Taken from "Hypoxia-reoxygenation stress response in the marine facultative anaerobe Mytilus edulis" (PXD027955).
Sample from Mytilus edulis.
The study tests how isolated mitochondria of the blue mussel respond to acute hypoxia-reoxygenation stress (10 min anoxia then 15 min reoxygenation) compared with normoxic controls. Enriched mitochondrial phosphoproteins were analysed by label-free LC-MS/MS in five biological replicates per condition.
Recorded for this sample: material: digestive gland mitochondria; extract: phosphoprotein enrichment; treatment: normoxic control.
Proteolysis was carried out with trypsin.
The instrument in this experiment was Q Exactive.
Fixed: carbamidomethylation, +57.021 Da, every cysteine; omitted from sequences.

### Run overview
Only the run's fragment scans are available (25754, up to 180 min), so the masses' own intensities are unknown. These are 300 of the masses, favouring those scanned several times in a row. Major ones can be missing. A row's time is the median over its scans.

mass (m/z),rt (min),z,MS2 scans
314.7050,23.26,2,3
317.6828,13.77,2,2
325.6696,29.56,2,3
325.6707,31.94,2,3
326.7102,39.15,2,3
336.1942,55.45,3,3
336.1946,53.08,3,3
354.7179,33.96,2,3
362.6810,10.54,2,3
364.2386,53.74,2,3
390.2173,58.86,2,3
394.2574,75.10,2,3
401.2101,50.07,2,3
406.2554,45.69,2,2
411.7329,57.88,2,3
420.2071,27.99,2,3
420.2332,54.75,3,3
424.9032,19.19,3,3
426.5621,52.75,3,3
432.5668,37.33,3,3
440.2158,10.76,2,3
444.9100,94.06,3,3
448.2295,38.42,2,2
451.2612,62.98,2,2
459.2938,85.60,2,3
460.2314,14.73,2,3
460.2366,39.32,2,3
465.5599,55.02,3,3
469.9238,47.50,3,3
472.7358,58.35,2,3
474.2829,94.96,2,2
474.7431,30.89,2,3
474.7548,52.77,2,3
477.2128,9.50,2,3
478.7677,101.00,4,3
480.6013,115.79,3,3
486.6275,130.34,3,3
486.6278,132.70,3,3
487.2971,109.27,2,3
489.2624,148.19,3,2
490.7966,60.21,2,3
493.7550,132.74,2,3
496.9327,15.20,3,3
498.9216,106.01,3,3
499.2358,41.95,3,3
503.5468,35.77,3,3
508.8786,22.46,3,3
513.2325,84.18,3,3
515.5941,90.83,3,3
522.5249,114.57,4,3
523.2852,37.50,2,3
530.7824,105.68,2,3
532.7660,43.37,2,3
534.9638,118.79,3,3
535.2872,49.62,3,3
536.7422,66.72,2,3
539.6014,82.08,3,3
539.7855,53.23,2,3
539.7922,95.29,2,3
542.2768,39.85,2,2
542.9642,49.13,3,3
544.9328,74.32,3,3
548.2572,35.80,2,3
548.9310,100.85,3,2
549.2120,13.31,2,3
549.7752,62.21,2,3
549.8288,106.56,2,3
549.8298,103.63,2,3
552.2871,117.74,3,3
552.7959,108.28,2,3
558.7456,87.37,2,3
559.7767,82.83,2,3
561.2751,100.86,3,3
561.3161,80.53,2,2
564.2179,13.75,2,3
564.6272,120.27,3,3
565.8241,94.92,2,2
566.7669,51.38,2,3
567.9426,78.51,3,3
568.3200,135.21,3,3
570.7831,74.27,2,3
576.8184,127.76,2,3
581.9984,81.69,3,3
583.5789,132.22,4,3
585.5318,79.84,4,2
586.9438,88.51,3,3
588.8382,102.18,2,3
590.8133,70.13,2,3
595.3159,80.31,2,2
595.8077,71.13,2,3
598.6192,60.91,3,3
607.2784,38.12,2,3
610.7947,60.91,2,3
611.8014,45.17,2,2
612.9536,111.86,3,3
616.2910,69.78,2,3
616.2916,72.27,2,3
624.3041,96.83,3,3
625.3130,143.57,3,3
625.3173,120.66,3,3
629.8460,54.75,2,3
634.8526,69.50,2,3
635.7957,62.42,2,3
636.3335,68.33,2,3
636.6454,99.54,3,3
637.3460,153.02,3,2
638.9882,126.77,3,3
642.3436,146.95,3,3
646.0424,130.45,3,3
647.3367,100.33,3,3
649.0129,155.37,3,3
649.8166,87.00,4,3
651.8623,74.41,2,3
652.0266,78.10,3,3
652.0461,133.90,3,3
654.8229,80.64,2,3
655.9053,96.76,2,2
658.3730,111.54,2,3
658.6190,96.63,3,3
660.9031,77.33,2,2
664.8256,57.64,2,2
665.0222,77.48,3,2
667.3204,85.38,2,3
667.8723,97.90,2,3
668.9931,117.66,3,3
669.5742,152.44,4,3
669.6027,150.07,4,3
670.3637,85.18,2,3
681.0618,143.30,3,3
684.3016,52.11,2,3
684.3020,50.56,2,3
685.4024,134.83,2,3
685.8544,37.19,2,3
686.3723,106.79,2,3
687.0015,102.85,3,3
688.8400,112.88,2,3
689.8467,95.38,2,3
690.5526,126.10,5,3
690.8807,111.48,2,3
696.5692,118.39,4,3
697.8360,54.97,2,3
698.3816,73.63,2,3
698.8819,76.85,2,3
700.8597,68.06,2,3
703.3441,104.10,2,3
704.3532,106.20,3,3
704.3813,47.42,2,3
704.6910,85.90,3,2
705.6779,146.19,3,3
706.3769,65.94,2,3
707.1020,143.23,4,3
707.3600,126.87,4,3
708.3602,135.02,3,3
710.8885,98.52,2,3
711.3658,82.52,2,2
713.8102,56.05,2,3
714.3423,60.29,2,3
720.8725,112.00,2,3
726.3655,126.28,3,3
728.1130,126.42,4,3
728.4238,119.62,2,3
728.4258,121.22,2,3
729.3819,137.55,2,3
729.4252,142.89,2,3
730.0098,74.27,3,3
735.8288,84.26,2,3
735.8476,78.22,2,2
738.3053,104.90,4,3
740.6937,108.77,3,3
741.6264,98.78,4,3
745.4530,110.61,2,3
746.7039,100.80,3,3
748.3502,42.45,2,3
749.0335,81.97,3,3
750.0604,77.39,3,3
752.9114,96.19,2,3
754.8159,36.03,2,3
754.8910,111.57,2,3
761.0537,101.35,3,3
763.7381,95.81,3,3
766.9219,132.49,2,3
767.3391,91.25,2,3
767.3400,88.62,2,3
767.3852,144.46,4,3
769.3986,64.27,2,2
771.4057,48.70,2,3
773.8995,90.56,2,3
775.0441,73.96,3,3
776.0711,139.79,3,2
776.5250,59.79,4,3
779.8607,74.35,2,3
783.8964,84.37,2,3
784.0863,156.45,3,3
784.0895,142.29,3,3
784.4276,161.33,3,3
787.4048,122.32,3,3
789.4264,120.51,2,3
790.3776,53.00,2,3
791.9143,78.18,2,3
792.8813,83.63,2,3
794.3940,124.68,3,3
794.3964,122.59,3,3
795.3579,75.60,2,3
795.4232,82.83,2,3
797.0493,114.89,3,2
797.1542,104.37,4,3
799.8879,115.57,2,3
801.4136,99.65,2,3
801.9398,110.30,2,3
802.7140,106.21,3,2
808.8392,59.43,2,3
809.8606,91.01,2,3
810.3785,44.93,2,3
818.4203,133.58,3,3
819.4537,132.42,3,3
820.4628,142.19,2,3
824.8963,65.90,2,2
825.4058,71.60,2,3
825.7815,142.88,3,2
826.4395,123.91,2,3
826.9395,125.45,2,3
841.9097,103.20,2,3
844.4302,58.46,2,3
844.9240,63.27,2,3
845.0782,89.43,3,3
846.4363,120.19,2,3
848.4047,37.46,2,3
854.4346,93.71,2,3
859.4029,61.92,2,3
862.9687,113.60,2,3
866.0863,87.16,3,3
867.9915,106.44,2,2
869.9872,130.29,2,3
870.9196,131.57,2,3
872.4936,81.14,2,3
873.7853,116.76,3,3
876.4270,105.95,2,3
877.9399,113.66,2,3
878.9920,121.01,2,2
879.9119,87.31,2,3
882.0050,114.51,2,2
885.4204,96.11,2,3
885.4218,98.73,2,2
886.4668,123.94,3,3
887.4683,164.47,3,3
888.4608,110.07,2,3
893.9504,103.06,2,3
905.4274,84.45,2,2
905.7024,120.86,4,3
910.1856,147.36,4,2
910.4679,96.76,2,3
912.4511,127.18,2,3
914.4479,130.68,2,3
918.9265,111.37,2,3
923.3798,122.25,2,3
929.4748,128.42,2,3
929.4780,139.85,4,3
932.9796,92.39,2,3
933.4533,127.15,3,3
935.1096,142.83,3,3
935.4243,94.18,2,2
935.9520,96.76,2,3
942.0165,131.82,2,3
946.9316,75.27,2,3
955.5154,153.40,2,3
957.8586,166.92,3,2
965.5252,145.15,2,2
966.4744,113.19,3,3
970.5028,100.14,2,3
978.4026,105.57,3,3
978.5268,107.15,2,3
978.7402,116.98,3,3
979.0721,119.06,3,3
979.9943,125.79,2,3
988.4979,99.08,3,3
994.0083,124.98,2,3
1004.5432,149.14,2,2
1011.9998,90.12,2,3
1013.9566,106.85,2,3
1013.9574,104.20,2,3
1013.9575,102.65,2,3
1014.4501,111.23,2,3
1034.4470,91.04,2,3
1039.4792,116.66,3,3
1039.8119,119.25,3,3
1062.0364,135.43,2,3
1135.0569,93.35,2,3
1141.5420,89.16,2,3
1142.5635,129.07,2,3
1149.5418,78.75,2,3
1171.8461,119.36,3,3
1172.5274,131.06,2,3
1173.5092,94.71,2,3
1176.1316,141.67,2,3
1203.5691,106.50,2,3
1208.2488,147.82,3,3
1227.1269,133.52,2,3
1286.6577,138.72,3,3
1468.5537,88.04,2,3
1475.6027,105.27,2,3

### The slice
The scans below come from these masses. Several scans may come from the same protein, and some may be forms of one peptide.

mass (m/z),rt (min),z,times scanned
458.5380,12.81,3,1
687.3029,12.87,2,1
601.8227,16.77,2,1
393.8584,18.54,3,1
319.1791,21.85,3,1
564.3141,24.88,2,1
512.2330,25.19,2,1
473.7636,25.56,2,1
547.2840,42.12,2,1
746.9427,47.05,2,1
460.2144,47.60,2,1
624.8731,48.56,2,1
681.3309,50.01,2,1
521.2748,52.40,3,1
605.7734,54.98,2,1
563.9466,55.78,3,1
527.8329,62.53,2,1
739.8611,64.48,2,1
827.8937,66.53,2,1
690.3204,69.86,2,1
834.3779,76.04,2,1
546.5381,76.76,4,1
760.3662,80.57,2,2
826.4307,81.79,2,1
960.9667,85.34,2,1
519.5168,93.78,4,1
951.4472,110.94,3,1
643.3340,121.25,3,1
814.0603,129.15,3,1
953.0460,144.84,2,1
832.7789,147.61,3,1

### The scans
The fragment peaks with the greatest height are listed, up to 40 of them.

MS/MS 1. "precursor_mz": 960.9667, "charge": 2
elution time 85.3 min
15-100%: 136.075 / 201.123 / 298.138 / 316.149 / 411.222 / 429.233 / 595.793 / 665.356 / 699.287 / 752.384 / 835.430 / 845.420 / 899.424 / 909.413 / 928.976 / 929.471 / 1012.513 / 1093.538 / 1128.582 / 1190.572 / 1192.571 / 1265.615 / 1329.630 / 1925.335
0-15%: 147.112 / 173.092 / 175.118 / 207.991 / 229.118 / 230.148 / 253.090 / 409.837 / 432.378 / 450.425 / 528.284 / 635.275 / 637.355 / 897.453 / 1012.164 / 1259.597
Ions assigned:
147.11: y1 +K
699.29: y6
909.41: y8 +PL
229.12: b2 +DL
316.15: b3 +S
429.23: b4 +L
665.36: b6 +VH
752.38: b7 +S
899.42: b8 +M[Oxidation]
1012.51: b9 +I
230.15: y2-CH4SO
635.28: y6-CH4SO
845.42: y8-CH4SO
1192.57: y11-CH4SO
1329.63: y12-CH4SO
298.14: b3-H2O
411.22: b4-H2O
835.43: b8-CH4SO
201.12: a2
Candidates, best first:
1. DLSLVHSM[Oxidation]IPLGSCTM[Oxidation]K: 99%
Source protein: Glycine cleavage system P protein (MEDL_18607, A0A8S3R8L1)

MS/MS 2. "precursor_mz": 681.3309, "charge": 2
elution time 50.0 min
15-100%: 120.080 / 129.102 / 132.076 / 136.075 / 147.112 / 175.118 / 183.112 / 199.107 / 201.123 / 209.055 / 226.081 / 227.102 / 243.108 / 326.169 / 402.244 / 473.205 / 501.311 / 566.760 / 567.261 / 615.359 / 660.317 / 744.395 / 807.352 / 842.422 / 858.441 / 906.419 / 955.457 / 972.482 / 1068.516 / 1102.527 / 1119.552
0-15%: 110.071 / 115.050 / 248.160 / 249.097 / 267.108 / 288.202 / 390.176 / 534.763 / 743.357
Ions assigned:
175.12: y1 +R
288.20: y2 +L
402.24: y3 +N
501.31: y4 +V
615.36: y5 +N
744.40: y6 +E
858.44: y7 +N
972.48: y8 +N
1119.55: y9 +F
243.11: b2 +NQ
390.18: b3 +F
955.46: y8-NH3
1102.53: y9-NH3
226.08: b2-NH3
120.08: immonium F
Candidates, best first:
1. NQFNNENVNLR: 99%
Source protein: CARD domain-containing protein (MEDL_3203, A0A8S3PVS4)

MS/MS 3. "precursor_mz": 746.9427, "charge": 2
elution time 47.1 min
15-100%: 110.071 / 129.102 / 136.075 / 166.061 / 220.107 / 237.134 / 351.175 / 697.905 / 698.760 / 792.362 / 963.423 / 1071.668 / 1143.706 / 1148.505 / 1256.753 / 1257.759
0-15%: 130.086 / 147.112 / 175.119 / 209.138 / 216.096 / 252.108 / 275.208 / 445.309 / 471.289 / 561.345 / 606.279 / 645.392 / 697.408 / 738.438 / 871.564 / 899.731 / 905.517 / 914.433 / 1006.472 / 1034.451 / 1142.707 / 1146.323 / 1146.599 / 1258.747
Ions assigned:
147.11: y1 +K
275.21: y2 +K
445.31: y4 +GL
645.39: y6 +AE
871.56: y8 +IL
1071.67: y10 +TV
1142.71: y11 +A
1256.75: y12 +N
697.41: y13²⁺ +H
237.13: b2 +VH
351.18: b3 +N
129.10: y1-H2O
130.09: y1-NH3
209.14: a2
738.44: p-NH3²⁺
252.11: HN internal
110.07: immonium H
1257.76: y12 M+1
Candidates, best first:
1. VHNATVILAEGLKK: 99%
Source protein: Glycine cleavage system P protein (MEDL_18607, A0A8S3R8L1)

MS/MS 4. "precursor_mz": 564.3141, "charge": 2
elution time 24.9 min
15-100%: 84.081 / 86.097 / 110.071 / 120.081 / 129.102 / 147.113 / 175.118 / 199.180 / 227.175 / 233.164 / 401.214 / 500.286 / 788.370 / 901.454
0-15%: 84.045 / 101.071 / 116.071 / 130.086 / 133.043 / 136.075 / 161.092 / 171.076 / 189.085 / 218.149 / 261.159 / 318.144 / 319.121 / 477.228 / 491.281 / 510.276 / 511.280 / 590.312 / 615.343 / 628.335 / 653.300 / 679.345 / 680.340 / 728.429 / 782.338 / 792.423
Ions assigned:
147.11: y1 +K
218.15: y2 +A
491.28: y5 +SSV
628.34: y6 +H
788.37: y7 +C
901.45: y8 +I
227.18: b2 +II
500.29: b4 +IC
129.10: y1-H2O
130.09: y1-NH3
199.18: a2
84.08: immonium K-NH3
86.10: immonium L/I
110.07: immonium H
133.04: immonium C(cam)
Candidates, best first:
1. IIICHSSVAK: 99%
Source protein: Ufm1-specific protease 2 (MEDL_55837, A0A8S3UD21)

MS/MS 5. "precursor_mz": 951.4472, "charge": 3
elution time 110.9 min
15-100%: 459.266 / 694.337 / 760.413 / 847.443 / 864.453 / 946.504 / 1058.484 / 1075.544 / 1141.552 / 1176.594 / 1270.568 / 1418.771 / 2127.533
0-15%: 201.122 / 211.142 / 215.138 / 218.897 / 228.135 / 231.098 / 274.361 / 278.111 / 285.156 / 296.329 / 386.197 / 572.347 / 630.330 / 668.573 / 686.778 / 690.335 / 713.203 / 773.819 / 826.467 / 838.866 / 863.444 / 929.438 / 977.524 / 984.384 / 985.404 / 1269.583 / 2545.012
Ions assigned:
459.27: y4
572.35: y5 +L
760.41: y7 +GM
847.44: y8 +S
946.50: y9 +V
1075.54: y10 +E
1176.59: y11 +T
215.14: b2 +IT
929.44: b8
1058.48: b9 +E
228.14: NL internal
231.10: TE internal
285.16: LGN internal
Candidates, best first:
1. ITNDAREEEM[Oxidation]ENNLTEVSGMLGNLR with an M+1 precursor: 75%
2. ITNDAREEEM[Oxidation]EN[Deamidated]NLTEVSGMLGNLR: 10%
3. other: 15%
Source protein: Synaptosomal-associated protein (MEDL_64888, A0A8S3VAL0)

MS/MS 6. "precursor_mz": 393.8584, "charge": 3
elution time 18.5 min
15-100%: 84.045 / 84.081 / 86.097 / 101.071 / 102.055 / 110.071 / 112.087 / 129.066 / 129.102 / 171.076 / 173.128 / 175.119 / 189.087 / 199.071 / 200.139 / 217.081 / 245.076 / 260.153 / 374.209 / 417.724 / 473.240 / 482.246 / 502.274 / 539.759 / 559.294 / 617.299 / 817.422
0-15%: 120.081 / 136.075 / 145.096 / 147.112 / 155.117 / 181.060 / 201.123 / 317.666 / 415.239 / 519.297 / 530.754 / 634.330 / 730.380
Ions assigned:
175.12: y1 +R
519.30: y4 +STR
260.15: y4²⁺
634.33: y5 +D
317.67: y5²⁺
374.21: y6²⁺ +L
417.72: y7²⁺ +S
482.25: y8²⁺ +E
539.76: y9²⁺ +D
217.08: b2 +TD
415.24: y3-NH3
502.27: y4-NH3
617.30: y5-NH3
730.38: y6-NH3
817.42: y7-NH3
473.24: y8-H2O²⁺
530.75: y9-H2O²⁺
199.07: b2-H2O
189.09: a2
173.13: SL-CO internal
201.12: SL internal
245.08: DE internal
84.05: immonium E-H2O
86.10: immonium L/I
102.06: immonium E
112.09: immonium R-NH3
Candidates, best first:
1. TDESLDSTRR: 99%
Source protein: Synaptosomal-associated protein (MEDL_64888, A0A8S3VAL0)

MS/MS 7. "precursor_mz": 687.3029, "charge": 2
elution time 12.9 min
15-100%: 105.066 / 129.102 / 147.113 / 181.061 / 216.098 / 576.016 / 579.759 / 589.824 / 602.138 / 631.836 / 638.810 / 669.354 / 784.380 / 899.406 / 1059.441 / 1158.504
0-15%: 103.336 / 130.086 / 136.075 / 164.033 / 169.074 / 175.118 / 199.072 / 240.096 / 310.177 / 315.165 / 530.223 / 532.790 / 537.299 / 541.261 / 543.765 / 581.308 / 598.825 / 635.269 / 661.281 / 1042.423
Ions assigned:
147.11: y1 +K
310.18: y2 +Y
541.26: y5 +GSS
669.35: y6 +K
784.38: y7 +D
899.41: y8 +D
1059.44: y9 +C
530.22: y9²⁺
1158.50: y10 +V
579.76: y10²⁺
216.10: b2 +SQ
315.17: b3 +V
129.10: y1-H2O
130.09: y1-NH3
1042.42: y9-NH3
635.27: y11-NH3²⁺
199.07: b2-NH3
136.08: immonium Y
Candidates, best first:
1. SQVCDDKGSSYK: 99%
Source protein: TGFBI (MEDL_67312, A0A8S3VGV7)

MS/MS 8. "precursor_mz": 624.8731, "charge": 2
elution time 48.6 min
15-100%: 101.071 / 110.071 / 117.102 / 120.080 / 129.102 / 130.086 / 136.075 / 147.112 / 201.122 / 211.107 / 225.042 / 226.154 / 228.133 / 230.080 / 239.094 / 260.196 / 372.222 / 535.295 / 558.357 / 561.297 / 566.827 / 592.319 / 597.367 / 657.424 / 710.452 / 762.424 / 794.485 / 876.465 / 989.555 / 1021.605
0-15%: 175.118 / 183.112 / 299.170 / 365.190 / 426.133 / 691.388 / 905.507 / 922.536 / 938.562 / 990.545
Ions assigned:
147.11: y1 +K
260.20: y2 +I
558.36: y5 +ANL
657.42: y6 +V
794.49: y7 +H
922.54: y8 +Q
1021.61: y9 +V
228.13: b2 +VQ
592.32: b5 +VQH
691.39: b6 +V
762.42: b7 +A
876.47: b8 +N
989.56: b9 +L
129.10: y1-H2O
130.09: y1-NH3
905.51: y8-NH3
566.83: y10-NH3²⁺
211.11: b2-NH3
299.17: ANL internal
365.19: VQH internal
101.07: immonium Q
110.07: immonium H
Candidates, best first:
1. VQVQHVANLIK: 99%
Source protein: PSMD11 (MEDL_53525, A0A8S3U5Z8)

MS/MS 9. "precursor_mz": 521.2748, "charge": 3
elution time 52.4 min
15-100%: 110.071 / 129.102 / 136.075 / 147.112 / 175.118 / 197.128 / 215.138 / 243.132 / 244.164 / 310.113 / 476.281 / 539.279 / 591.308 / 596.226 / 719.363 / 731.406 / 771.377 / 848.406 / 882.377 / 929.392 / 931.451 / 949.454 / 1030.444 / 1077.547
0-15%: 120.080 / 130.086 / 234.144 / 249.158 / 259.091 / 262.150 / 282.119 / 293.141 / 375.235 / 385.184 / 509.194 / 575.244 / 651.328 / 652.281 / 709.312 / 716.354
Ions assigned:
175.12: y1 +R
262.15: y2 +S
375.24: y3 +L
476.28: y4 +T
591.31: y5 +D
719.36: y6 +Q
848.41: y7 +E
949.45: y8 +T
1077.55: y9 +K
539.28: y9²⁺
243.13: b2 +LE
931.45: y8-H2O
716.35: y12-NH3²⁺
215.14: a2
259.09: EE internal
Candidates, best first:
1. LEEIKTEQDTLSR: 99%
Source protein: CARD domain-containing protein (MEDL_3203, A0A8S3PVS4)

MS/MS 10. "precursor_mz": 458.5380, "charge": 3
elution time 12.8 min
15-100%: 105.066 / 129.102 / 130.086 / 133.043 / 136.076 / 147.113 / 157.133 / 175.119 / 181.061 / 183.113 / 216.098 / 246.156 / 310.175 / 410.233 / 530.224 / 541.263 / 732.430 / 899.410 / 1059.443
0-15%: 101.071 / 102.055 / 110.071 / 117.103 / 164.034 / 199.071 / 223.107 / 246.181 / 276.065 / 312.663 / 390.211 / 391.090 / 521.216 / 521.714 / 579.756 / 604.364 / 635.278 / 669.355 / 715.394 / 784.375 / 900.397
Same neutral mass as scan 7, at another charge and at about the same time. Recurring here: scan 7's y2, y5, y6, y7, y8, y9, y9²⁺ and y10²⁺.
Ions assigned:
147.11: y1 +K
310.18: y2 +Y
541.26: y5 +GSS
669.36: y6 +K
784.38: y7 +D
899.41: y8 +D
1059.44: y9 +C
530.22: y9²⁺
579.76: y10²⁺ +V
216.10: b2 +SQ
129.10: y1-H2O
130.09: y1-NH3
521.22: y9-H2O²⁺
521.71: y9-NH3²⁺
635.28: y11-NH3²⁺
199.07: b2-NH3
276.07: CD internal
391.09: CDD internal
101.07: immonium Q
133.04: immonium C(cam)
136.08: immonium Y
Candidates, best first:
1. SQVCDDKGSSYK: 99%
Source protein: TGFBI (MEDL_67312, A0A8S3VGV7)

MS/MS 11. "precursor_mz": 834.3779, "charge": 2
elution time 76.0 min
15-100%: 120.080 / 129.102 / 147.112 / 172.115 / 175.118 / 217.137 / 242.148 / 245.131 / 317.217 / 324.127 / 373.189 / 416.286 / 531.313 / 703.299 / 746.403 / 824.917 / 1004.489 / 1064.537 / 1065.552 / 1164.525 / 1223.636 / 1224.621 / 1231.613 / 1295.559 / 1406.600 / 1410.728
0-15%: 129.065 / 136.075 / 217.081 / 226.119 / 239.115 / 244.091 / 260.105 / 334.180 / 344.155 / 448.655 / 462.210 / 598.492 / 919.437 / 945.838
Ions assigned:
147.11: y1 +K
317.22: y3 +GI
416.29: y4 +V
531.31: y5 +D
746.40: y7 +SQ
1004.49: y9 +EE
1164.53: y10 +C
1295.56: y11 +M
245.13: b2 +ML
373.19: b3 +Q
129.10: y1-H2O
1406.60: y12-NH3
217.14: a2
217.08: ES internal
242.15: LQ internal
244.09: QD internal
260.11: QM internal
Candidates, best first:
1. MLQMCEESQDVGIK: 99%
Source protein: Synaptosomal-associated protein (MEDL_64888, A0A8S3VAL0)

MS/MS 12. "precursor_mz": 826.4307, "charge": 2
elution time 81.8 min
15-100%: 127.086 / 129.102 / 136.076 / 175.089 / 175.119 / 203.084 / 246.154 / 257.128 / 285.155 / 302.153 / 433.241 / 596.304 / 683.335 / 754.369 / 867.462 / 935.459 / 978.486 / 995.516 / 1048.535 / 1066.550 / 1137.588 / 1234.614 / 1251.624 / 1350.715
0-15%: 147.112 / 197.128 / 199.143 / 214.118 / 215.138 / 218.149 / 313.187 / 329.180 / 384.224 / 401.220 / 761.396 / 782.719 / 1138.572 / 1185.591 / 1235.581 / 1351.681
Ions assigned:
147.11: y1 +K
218.15: y2 +A
433.24: y4 +SQ
596.30: y5 +Y
683.34: y6 +S
754.37: y7 +A
867.46: y8 +L
995.52: y9 +Q
1066.55: y10 +A
1137.59: y11 +A
1251.62: y12 +N
203.08: b2 +AM
302.15: b3 +V
401.22: b4 +V
129.10: y1-H2O
329.18: y3-NH3
978.49: y9-NH3
1048.54: y10-H2O
1234.61: y12-NH3
175.09: a2
199.14: VV internal
214.12: VN internal
285.16: VNA internal
313.19: VVN internal
384.22: VVNA internal
136.08: immonium Y
Candidates, best first:
1. AMVVNAAQLASYSQAK: 99%
Source protein: Mitochondrial 2-oxoglutarate/malate carrier protein (MEDL_28930, A0A8S3S3E6)

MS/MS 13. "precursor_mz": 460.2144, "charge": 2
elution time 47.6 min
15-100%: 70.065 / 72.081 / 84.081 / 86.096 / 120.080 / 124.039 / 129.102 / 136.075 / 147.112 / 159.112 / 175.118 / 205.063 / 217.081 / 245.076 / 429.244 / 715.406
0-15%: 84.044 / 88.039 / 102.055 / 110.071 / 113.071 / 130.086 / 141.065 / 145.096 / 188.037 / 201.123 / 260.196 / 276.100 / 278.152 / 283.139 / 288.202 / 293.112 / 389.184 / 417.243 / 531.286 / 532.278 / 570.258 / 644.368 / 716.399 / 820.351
Ions assigned:
147.11: y1 +K
278.15: y2 +M
570.26: y4 +YE
820.35: y6 +SY
129.10: y1-H2O
130.09: y1-NH3
389.18: y3-H2O
159.11: a2
72.08: immonium V
84.04: immonium E-H2O
84.08: immonium K-NH3
102.06: immonium E
136.08: immonium Y
Candidates, best first:
1. VSYYEMK: 98%
Source protein: PpnK (MEDL_37389, A0A8S3SZP5)

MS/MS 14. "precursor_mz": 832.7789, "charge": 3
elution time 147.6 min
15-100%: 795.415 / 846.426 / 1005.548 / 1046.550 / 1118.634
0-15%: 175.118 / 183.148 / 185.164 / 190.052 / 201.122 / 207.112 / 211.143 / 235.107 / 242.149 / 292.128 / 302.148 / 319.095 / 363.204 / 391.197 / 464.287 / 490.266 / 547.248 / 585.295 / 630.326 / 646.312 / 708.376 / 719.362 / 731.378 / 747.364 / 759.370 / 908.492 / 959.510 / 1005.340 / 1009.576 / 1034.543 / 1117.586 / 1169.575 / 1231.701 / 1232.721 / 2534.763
Ions assigned:
175.12: y1 +R
708.38: y5
795.42: y6 +S
908.49: y7 +I
1005.55: y8 +P
1118.63: y9 +L
1231.70: y10 +I
235.11: b2 +SF
292.13: b3 +G
391.20: b4 +V
490.27: b5 +V
719.36: b8 +SAA
630.33: b7-H2O
207.11: a2
363.20: a4
183.15: LP-CO internal
201.12: IS internal
211.14: LP internal
302.15: PFG internal
547.25: PFGSSA internal
Candidates, best first:
1. SFGVVSAAPFGSSAILPISWAYIR: 99%
Source protein: Glycine cleavage system P protein (MEDL_18607, A0A8S3R8L1)

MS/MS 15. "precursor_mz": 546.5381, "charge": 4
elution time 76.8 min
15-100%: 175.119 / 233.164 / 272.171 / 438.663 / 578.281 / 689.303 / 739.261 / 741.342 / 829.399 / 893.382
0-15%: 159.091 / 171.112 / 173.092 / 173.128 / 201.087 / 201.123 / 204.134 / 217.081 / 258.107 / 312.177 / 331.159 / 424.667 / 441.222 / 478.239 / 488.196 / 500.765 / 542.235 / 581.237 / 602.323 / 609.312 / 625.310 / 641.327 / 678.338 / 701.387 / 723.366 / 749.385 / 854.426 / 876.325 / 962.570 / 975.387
Ions assigned:
175.12: y1 +R
312.18: y2 +H
441.22: y3 +E
578.28: y4 +H
741.34: y5 +Y
854.43: y6 +L
641.33: y15³⁺
701.39: b6
233.16: a2
Candidates, best first:
1. LFPTELKEEQLLYHEHR with an M+1 precursor: 99%
Source protein: PpnK (MEDL_37389, A0A8S3SZP5)

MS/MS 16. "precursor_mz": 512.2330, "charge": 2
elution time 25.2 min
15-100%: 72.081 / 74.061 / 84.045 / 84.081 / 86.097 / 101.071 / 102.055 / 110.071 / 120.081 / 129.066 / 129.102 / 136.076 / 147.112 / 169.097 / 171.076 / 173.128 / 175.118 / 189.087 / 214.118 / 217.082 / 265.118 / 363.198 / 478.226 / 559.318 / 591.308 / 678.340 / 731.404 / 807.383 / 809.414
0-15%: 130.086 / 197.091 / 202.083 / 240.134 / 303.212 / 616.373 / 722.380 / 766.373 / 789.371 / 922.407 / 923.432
Against scan 6, this peptide measures about 156.10 Da lighter. Recurring here: scan 6's b2 and y1. Shifted by that mass: scan 6's y4 to 363.20 (y3 here), y5 to 478.23 (y4 here).
Ions assigned:
175.12: y1 +R
363.20: y3 +ST
478.23: y4 +D
591.31: y5 +L
678.34: y6 +S
807.38: y7 +E
922.41: y8 +D
217.08: b2 +TD
789.37: y7-H2O
74.06: a1
189.09: a2
84.05: immonium E-H2O
86.10: immonium L/I
102.06: immonium E
Candidates, best first:
1. TDESLDSTR: 99%
Source protein: Synaptosomal-associated protein (MEDL_64888, A0A8S3VAL0)

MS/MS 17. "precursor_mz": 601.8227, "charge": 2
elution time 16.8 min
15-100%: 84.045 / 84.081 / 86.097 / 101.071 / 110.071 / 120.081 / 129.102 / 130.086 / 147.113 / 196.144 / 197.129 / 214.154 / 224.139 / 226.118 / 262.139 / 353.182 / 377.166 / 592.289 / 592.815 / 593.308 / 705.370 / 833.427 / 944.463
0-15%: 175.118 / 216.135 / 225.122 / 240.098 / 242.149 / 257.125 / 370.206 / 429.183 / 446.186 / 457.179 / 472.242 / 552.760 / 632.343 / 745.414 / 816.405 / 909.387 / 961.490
Ions assigned:
147.11: y1 +K
262.14: y2 +D
377.17: y3 +D
592.29: y5 +SK
705.37: y6 +I
833.43: y7 +Q
961.49: y8 +Q
242.15: b2 +QL
370.21: b3 +Q
129.10: y1-H2O
130.09: y1-NH3
816.41: y7-NH3
944.46: y8-NH3
472.24: y8-H2O²⁺
224.14: b2-H2O
225.12: b2-NH3
353.18: b3-NH3
101.07: a1
214.15: a2
592.82: p-H2O²⁺
593.31: p-NH3²⁺
216.14: SK internal
257.13: QQ internal
446.19: SKDD internal
84.05: immonium Q-NH3
84.08: immonium K-NH3
86.10: immonium L/I
Candidates, best first:
1. QLQQISKDDK: 99%
Source protein: Ufm1-specific protease 2 (MEDL_55837, A0A8S3UD21)

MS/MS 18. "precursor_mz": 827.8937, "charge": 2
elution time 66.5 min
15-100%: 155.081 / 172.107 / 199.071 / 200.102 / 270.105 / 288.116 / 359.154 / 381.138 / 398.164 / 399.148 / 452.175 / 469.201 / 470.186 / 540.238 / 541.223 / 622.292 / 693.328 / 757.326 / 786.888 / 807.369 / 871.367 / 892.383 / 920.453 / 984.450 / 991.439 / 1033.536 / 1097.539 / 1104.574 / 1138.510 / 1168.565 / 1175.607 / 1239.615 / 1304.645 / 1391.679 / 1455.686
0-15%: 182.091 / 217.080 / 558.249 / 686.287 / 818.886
Ions assigned:
686.29: y5
757.33: y6 +A
871.37: y7 +N
984.45: y8 +L
1097.54: y9 +I
1168.57: y10 +A
1239.62: y11 +A
1455.69: y13 +SE
200.10: b2 +QA
558.25: b6
622.29: y5-CH4SO
693.33: y6-CH4SO
807.37: y7-CH4SO
920.45: y8-CH4SO
1033.54: y9-CH4SO
1104.57: y10-CH4SO
1175.61: y11-CH4SO
1304.65: y12-CH4SO
1391.68: y13-CH4SO
182.09: b2-H2O
270.11: b3-NH3
398.16: b4-H2O
399.15: b4-NH3
469.20: b5-H2O
470.19: b5-NH3
540.24: b6-H2O
541.22: b6-NH3
172.11: a2
818.89: p-H2O²⁺
199.07: SE-H2O internal
217.08: SE internal
288.12: ASE internal
359.15: ASEA internal
Candidates, best first:
1. QASEAAILNANYM[Oxidation]SR: 99%
Source protein: Glycine cleavage system P protein (MEDL_18607, A0A8S3R8L1)

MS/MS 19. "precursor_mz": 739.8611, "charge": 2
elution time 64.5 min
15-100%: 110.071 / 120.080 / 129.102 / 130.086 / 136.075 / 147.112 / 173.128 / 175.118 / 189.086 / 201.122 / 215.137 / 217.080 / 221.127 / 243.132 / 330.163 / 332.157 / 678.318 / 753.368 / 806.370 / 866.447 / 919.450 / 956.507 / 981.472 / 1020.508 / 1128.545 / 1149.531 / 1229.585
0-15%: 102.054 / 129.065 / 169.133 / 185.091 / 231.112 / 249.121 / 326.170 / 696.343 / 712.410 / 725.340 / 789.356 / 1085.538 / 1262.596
Ions assigned:
147.11: y1 +K
678.32: y6
806.37: y7 +Q
919.45: y8 +L
1020.51: y9 +T
1149.53: y10 +E
696.34: y12²⁺ +EL
217.08: b2 +SE
330.16: b3 +L
129.10: y1-H2O
130.09: y1-NH3
201.12: y2-NH3
789.36: y7-NH3
956.51: y9-CH4SO
189.09: a2
102.05: immonium E
Candidates, best first:
1. SELETLQM[Oxidation]QANAK: 99%
Source protein: Synaptosomal-associated protein (MEDL_64888, A0A8S3VAL0)

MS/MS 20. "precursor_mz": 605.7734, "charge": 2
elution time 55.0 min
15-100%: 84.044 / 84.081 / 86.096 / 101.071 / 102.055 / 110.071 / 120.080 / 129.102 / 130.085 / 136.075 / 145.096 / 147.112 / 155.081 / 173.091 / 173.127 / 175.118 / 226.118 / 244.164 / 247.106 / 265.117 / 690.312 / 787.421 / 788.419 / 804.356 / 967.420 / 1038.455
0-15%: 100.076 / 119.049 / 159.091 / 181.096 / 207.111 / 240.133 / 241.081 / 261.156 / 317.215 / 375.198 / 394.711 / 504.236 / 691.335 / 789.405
Ions assigned:
175.12: y1 +R
375.20: y3 +AE
504.24: y4 +E
690.31: y5 +W
804.36: y6 +N
967.42: y7 +Y
1038.46: y8 +A
173.09: b2 +AT
155.08: b2-H2O
226.12: b3-H2O
145.10: a2
84.04: immonium E-H2O
102.06: immonium E
136.08: immonium Y
159.09: immonium W
Candidates, best first:
1. ATAYNWEAER: 90%
Source protein: Phosphatidylserine synthase (MEDL_39471, A0A8S3SZ27)

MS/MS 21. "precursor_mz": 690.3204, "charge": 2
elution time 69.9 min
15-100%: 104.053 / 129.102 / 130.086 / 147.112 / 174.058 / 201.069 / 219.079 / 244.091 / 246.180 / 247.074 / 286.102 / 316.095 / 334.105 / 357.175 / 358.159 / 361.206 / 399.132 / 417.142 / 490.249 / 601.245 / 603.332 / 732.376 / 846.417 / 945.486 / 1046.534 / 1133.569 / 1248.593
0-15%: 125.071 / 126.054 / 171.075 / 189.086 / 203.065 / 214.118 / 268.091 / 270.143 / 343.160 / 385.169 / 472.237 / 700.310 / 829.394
Ions assigned:
147.11: y1 +K
246.18: y2 +V
490.25: y4 +DE
472.24: b4
129.10: y1-H2O
130.09: y1-NH3
Candidates, best first:
1. KDIDSNSEDEVK with an M+1 precursor: 80%
2. other: 20%
Source protein: PSMD11 (MEDL_53525, A0A8S3U5Z8), if the peptide is right

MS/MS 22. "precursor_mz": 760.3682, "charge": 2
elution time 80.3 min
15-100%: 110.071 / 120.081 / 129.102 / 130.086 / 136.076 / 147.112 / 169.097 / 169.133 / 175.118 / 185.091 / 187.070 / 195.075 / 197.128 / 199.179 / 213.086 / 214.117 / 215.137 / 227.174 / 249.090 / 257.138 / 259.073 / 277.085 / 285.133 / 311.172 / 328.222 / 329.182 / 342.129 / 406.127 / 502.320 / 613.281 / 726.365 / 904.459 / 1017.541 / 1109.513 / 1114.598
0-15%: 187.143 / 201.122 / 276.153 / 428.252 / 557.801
Ions assigned:
147.11: y1 +K
276.15: y2 +E
502.32: y4 +LI
904.46: y8
1017.54: y9 +L
1114.60: y10 +P
557.80: y10²⁺
277.09: b2 +M[Oxidation]E
406.13: b3 +E
129.10: y1-H2O
130.09: y1-NH3
213.09: b2-CH4SO
259.07: b2-H2O
342.13: b3-CH4SO
249.09: a2
187.07: GE internal
199.18: LI-CO internal
227.17: LI internal
613.28: PLGETD internal
Candidates, best first:
1. M[Oxidation]EEPLGETDLIEK: 90%
Source protein: Glycine cleavage system P protein (MEDL_18607, A0A8S3R8L1)

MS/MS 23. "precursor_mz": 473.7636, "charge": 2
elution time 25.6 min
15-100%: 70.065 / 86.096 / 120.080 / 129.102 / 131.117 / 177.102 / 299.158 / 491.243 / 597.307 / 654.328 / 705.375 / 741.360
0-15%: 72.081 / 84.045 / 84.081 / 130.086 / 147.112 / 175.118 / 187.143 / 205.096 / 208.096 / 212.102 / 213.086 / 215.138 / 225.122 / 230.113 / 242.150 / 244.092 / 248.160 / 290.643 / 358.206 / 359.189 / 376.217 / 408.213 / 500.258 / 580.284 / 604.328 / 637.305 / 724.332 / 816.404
Ions assigned:
147.11: y1 +K
248.16: y2 +T
376.22: y3 +Q
491.24: y4 +D
604.33: y5 +I
705.38: y6 +T
242.15: b2 +LQ
129.10: y1-H2O
130.09: y1-NH3
358.21: y3-H2O
359.19: y3-NH3
816.40: y7-NH3
408.21: y7-H2O²⁺
225.12: b2-NH3
84.05: immonium Q-NH3
84.08: immonium K-NH3
86.10: immonium L/I
Candidates, best first:
1. LQTIDQTK: 99%
Source protein: Peroxiredoxin-like 2A (MEDL_51587, A0A8S3U1M0)

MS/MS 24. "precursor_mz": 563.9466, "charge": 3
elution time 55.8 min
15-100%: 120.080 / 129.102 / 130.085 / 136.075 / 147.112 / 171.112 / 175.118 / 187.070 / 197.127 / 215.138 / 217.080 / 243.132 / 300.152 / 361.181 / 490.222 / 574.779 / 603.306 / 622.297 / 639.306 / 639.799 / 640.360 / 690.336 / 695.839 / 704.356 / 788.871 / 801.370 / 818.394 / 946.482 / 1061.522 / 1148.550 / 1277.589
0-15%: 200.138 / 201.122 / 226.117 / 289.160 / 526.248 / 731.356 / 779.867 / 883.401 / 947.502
Ions assigned:
175.12: y1 +R
361.18: y3 +GE
490.22: y4 +E
603.31: y5 +L
690.34: y6 +S
818.39: y7 +Q
946.48: y8 +K
1061.52: y9 +D
1148.55: y10 +S
574.78: y10²⁺
1277.59: y11 +E
695.84: y12²⁺ +L
788.87: y14²⁺ +GE
526.25: y14³⁺
171.11: b2 +IG
300.15: b3 +E
801.37: y7-NH3
779.87: y14-H2O²⁺
187.07: GE internal
201.12: SL internal
215.14: EL-CO internal
217.08: ES internal
243.13: EL internal
Candidates, best first:
1. IGELESDKQSLEGER: 99%
Source protein: CARD domain-containing protein (MEDL_3203, A0A8S3PVS4)

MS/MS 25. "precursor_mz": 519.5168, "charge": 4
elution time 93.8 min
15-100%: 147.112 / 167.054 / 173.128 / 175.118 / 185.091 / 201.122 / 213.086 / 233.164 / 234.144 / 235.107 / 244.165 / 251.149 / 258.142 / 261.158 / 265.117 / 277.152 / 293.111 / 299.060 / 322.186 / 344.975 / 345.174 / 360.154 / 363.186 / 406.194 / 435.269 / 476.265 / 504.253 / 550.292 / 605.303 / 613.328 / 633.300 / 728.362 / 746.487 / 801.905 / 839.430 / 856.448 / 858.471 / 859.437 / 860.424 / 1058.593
Ions assigned:
147.11: y1 +K
234.14: y2 +S
363.19: y3 +E
476.27: y4 +L
613.33: y5 +H
856.45: y7 +KD
801.91: y13²⁺
261.16: b2 +IF
345.17: y3-H2O
233.16: a2
360.15: FPD internal
Candidates, best first:
1. IFPDFTEQQLKDHLESK: 99%
Source protein: PpnK (MEDL_37389, A0A8S3SZP5)

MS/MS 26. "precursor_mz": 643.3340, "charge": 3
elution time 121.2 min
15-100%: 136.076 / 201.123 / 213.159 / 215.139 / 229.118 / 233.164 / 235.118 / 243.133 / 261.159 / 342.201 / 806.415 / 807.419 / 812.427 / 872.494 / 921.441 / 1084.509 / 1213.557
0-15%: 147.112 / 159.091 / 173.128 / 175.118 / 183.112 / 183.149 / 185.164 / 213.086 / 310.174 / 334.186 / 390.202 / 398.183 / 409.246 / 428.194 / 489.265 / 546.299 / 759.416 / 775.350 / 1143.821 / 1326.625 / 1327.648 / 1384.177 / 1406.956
Ions assigned:
147.11: y1 +K
310.17: y2 +Y
409.25: y3 +V
546.30: y4 +H
806.42: y6 +YP
921.44: y7 +D
1084.51: y8 +Y
1213.56: y9 +E
1326.63: y10 +L
261.16: b2 +IF
233.16: a2
185.16: VL-CO internal
201.12: EV-CO internal
213.16: VL internal
215.14: IE-CO internal
229.12: EV internal
235.12: PH internal
243.13: IE internal
334.19: PHV internal
342.20: IEV internal
390.20: FIE internal
398.18: YPH internal
489.27: FIEV internal
136.08: immonium Y
Candidates, best first:
1. IFIEVLEYDYPHVYK: 99%
Source protein: CARD domain-containing protein (MEDL_3203, A0A8S3PVS4)

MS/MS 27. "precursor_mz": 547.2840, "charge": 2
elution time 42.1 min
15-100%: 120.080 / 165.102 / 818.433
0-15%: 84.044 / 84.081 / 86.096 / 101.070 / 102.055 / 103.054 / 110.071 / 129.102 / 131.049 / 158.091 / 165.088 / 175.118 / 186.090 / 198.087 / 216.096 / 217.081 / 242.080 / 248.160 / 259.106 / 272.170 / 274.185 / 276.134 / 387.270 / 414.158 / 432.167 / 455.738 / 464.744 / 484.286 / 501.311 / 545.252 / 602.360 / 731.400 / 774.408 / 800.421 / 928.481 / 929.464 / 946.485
Ions assigned:
175.12: y1 +R
274.19: y2 +V
387.27: y3 +I
501.31: y4 +N
602.36: y5 +T
731.40: y6 +E
818.43: y7 +S
946.49: y8 +Q
276.13: b2 +FQ
158.09: y1-NH3
484.29: y4-NH3
800.42: y7-H2O
928.48: y8-H2O
929.46: y8-NH3
464.74: y8-H2O²⁺
259.11: b2-NH3
198.09: QS-H2O internal
216.10: QS internal
217.08: SE internal
432.17: SETN internal
84.04: immonium E-H2O
86.10: immonium L/I
101.07: immonium Q
102.06: immonium E
120.08: immonium F
Candidates, best first:
1. FQSETNIVR: 99%
Source protein: Glycine cleavage system P protein (MEDL_18607, A0A8S3R8L1)

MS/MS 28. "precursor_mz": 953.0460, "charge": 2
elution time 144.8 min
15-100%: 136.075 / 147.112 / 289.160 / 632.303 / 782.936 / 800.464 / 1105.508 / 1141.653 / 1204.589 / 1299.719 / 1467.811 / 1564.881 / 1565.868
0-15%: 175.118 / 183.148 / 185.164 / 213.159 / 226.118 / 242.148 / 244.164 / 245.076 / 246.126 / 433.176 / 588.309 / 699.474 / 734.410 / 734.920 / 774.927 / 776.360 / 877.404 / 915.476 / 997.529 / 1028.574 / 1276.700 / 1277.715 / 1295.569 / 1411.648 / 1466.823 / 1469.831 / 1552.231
Ions assigned:
175.12: y1 +R
289.16: y2 +N
588.31: y5 +ALD
800.46: y7 +VL
1028.57: y9 +LD
1141.65: y10 +L
1299.72: y12 +GT
1467.81: y14 +PA
734.41: y14²⁺
782.94: y15²⁺ +P
213.16: b2 +VL
185.16: a2
226.12: QP internal
242.15: LQ internal
Candidates, best first:
1. VLQPPAGTLLDVLALDNR: 99%
Source protein: TGFBI (MEDL_67312, A0A8S3VGV7)

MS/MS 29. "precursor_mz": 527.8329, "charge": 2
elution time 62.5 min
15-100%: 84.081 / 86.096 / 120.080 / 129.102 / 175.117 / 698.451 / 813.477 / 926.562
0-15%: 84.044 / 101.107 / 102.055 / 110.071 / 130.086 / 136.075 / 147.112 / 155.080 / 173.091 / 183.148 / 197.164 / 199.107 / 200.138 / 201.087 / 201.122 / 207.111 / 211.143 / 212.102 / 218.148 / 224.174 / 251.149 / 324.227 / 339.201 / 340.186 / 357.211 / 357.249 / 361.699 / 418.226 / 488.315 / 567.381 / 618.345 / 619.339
Ions assigned:
175.12: y1 +R
488.32: y4 +LLS
698.45: y6 +PI
813.48: y7 +D
926.56: y8 +L
357.21: b3 +KLD
224.17: b2-H2O
339.20: b3-H2O
340.19: b3-NH3
101.11: a1
324.23: PIL internal
84.08: immonium K-NH3
86.10: immonium L/I
Candidates, best first:
1. KLDPILLSR: 99%
Source protein: a variant or close relative of TGFBI (MEDL_67312, A0A8S3VGV7)

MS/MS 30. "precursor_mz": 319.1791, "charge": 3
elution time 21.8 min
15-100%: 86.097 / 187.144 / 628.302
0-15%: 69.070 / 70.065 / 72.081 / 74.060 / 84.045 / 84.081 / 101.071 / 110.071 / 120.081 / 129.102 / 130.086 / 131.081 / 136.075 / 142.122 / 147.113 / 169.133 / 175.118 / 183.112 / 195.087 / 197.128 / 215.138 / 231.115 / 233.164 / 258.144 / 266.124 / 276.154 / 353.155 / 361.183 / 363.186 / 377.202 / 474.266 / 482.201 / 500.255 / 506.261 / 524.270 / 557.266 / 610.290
Ions assigned:
147.11: y1 +K
74.06: y1²⁺
276.15: y2 +E
363.19: y3 +S
557.27: y5 +GH
628.30: y6 +A
215.14: b2 +IT
129.10: y1-H2O
130.09: y1-NH3
258.14: y2-H2O
610.29: y6-H2O
197.13: b2-H2O
187.14: a2
195.09: GH internal
266.12: AGH internal
353.16: AGHS internal
84.05: immonium E-H2O
84.08: immonium K-NH3
86.10: immonium L/I
110.07: immonium H
Candidates, best first:
1. ITIAGHSEK: 99%
Source protein: PpnK (MEDL_37389, A0A8S3SZP5)

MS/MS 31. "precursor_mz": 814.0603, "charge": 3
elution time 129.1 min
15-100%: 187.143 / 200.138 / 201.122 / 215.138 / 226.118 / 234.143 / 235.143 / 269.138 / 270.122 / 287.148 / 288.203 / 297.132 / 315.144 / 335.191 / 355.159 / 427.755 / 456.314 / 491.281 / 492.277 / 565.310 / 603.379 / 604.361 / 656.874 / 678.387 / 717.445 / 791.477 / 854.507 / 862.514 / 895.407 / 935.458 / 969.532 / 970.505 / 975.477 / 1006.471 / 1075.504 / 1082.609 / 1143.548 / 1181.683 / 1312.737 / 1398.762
Ions assigned:
234.14: y2 +SK
335.19: y3 +T
491.28: y5 +GV
604.36: y6 +I
717.45: y7 +L
854.51: y8 +H
427.76: y8²⁺
969.53: y9 +D
1082.61: y10 +L
1181.68: y11 +V
1006.47: y18²⁺
315.14: b2 +QW
297.13: b2-H2O
287.15: a2
201.12: VT internal
Candidates, best first:
1. QWIGSM[Oxidation]ECSYVLDHLIGVTSK with an M+1 precursor: 99%
Source protein: Ufm1-specific protease 2 (MEDL_55837, A0A8S3UD21)

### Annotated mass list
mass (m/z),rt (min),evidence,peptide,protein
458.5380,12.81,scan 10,SQVCDDKGSSYK,TGFBI (A0A8S3VGV7)
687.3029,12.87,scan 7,SQVCDDKGSSYK,TGFBI (A0A8S3VGV7)
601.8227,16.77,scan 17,QLQQISKDDK,Ufm1-specific protease 2 (A0A8S3UD21)
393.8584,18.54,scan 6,TDESLDSTRR,Synaptosomal-associated protein (A0A8S3VAL0)
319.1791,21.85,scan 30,ITIAGHSEK,PpnK (A0A8S3SZP5)
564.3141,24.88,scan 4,IIICHSSVAK,Ufm1-specific protease 2 (A0A8S3UD21)
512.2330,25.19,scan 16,TDESLDSTR,Synaptosomal-associated protein (A0A8S3VAL0)
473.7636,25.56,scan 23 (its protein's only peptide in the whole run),LQTIDQTK,Peroxiredoxin-like 2A (A0A8S3U1M0) (rests on one peptide)
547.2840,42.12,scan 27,FQSETNIVR,Glycine cleavage system P protein (A0A8S3R8L1)
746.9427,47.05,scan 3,VHNATVILAEGLKK,Glycine cleavage system P protein (A0A8S3R8L1)
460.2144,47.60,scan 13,VSYYEMK,PpnK (A0A8S3SZP5)
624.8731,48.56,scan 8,VQVQHVANLIK,PSMD11 (A0A8S3U5Z8)
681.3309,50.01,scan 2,NQFNNENVNLR,CARD domain-containing protein (A0A8S3PVS4)
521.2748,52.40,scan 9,LEEIKTEQDTLSR,CARD domain-containing protein (A0A8S3PVS4)
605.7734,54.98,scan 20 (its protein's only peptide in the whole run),ATAYNWEAER,Phosphatidylserine synthase (A0A8S3SZ27) (rests on one peptide)
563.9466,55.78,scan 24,IGELESDKQSLEGER,CARD domain-containing protein (A0A8S3PVS4)
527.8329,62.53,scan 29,KLDPILLSR,a variant or close relative of TGFBI (A0A8S3VGV7)
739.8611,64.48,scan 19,SELETLQM[Oxidation]QANAK,Synaptosomal-associated protein (A0A8S3VAL0)
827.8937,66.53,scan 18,QASEAAILNANYM[Oxidation]SR,Glycine cleavage system P protein (A0A8S3R8L1)
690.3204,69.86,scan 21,KDIDSNSEDEVK with an M+1 precursor (uncertain),"PSMD11 (A0A8S3U5Z8), if the peptide is right"
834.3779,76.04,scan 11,MLQMCEESQDVGIK,Synaptosomal-associated protein (A0A8S3VAL0)
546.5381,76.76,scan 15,LFPTELKEEQLLYHEHR with an M+1 precursor,PpnK (A0A8S3SZP5)
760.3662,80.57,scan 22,M[Oxidation]EEPLGETDLIEK,Glycine cleavage system P protein (A0A8S3R8L1)
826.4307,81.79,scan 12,AMVVNAAQLASYSQAK,Mitochondrial 2-oxoglutarate/malate carrier protein (A0A8S3S3E6)
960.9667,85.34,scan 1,DLSLVHSM[Oxidation]IPLGSCTM[Oxidation]K,Glycine cleavage system P protein (A0A8S3R8L1)
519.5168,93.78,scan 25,IFPDFTEQQLKDHLESK,PpnK (A0A8S3SZP5)
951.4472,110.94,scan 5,ITNDAREEEM[Oxidation]ENNLTEVSGMLGNLR with an M+1 precursor (uncertain),Synaptosomal-associated protein (A0A8S3VAL0)
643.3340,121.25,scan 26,IFIEVLEYDYPHVYK,CARD domain-containing protein (A0A8S3PVS4)
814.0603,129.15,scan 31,QWIGSM[Oxidation]ECSYVLDHLIGVTSK with an M+1 precursor,Ufm1-specific protease 2 (A0A8S3UD21)
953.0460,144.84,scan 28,VLQPPAGTLLDVLALDNR,TGFBI (A0A8S3VGV7)
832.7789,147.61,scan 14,SFGVVSAAPFGSSAILPISWAYIR,Glycine cleavage system P protein (A0A8S3R8L1)

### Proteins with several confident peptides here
- Scans 1, 3, 14, 18, 22 and 27: 6 peptides of Glycine cleavage system P protein (MEDL_18607, A0A8S3R8L1). These scans cover residues 89-101, 393-406, 511-519, 528-544, 781-804 and 813-827 of its 973 residues.
- Scans 2, 9, 24 and 26: 4 peptides of CARD domain-containing protein (MEDL_3203, A0A8S3PVS4). These scans cover residues 116-130, 168-178, 305-317 and 392-406 of its 1058 residues.
- Scans 4, 17 and 31: 3 peptides of Ufm1-specific protease 2 (MEDL_55837, A0A8S3UD21). These scans cover residues 4-23 and 461-481 of its 581 residues.
- Scans 5, 6, 11, 16 and 19: 5 peptides of Synaptosomal-associated protein (MEDL_64888, A0A8S3VAL0). These scans cover residues 12-48 and 127-151 of its 196 residues.
- Scans 7, 10, 28 and 29: 3 peptides of TGFBI (MEDL_67312, A0A8S3VGV7) or of its close relatives.
- Scans 13, 15, 25 and 30: 4 peptides of PpnK (MEDL_37389, A0A8S3SZP5). These scans cover residues 58-74, 196-221 and 265-271 of its 419 residues.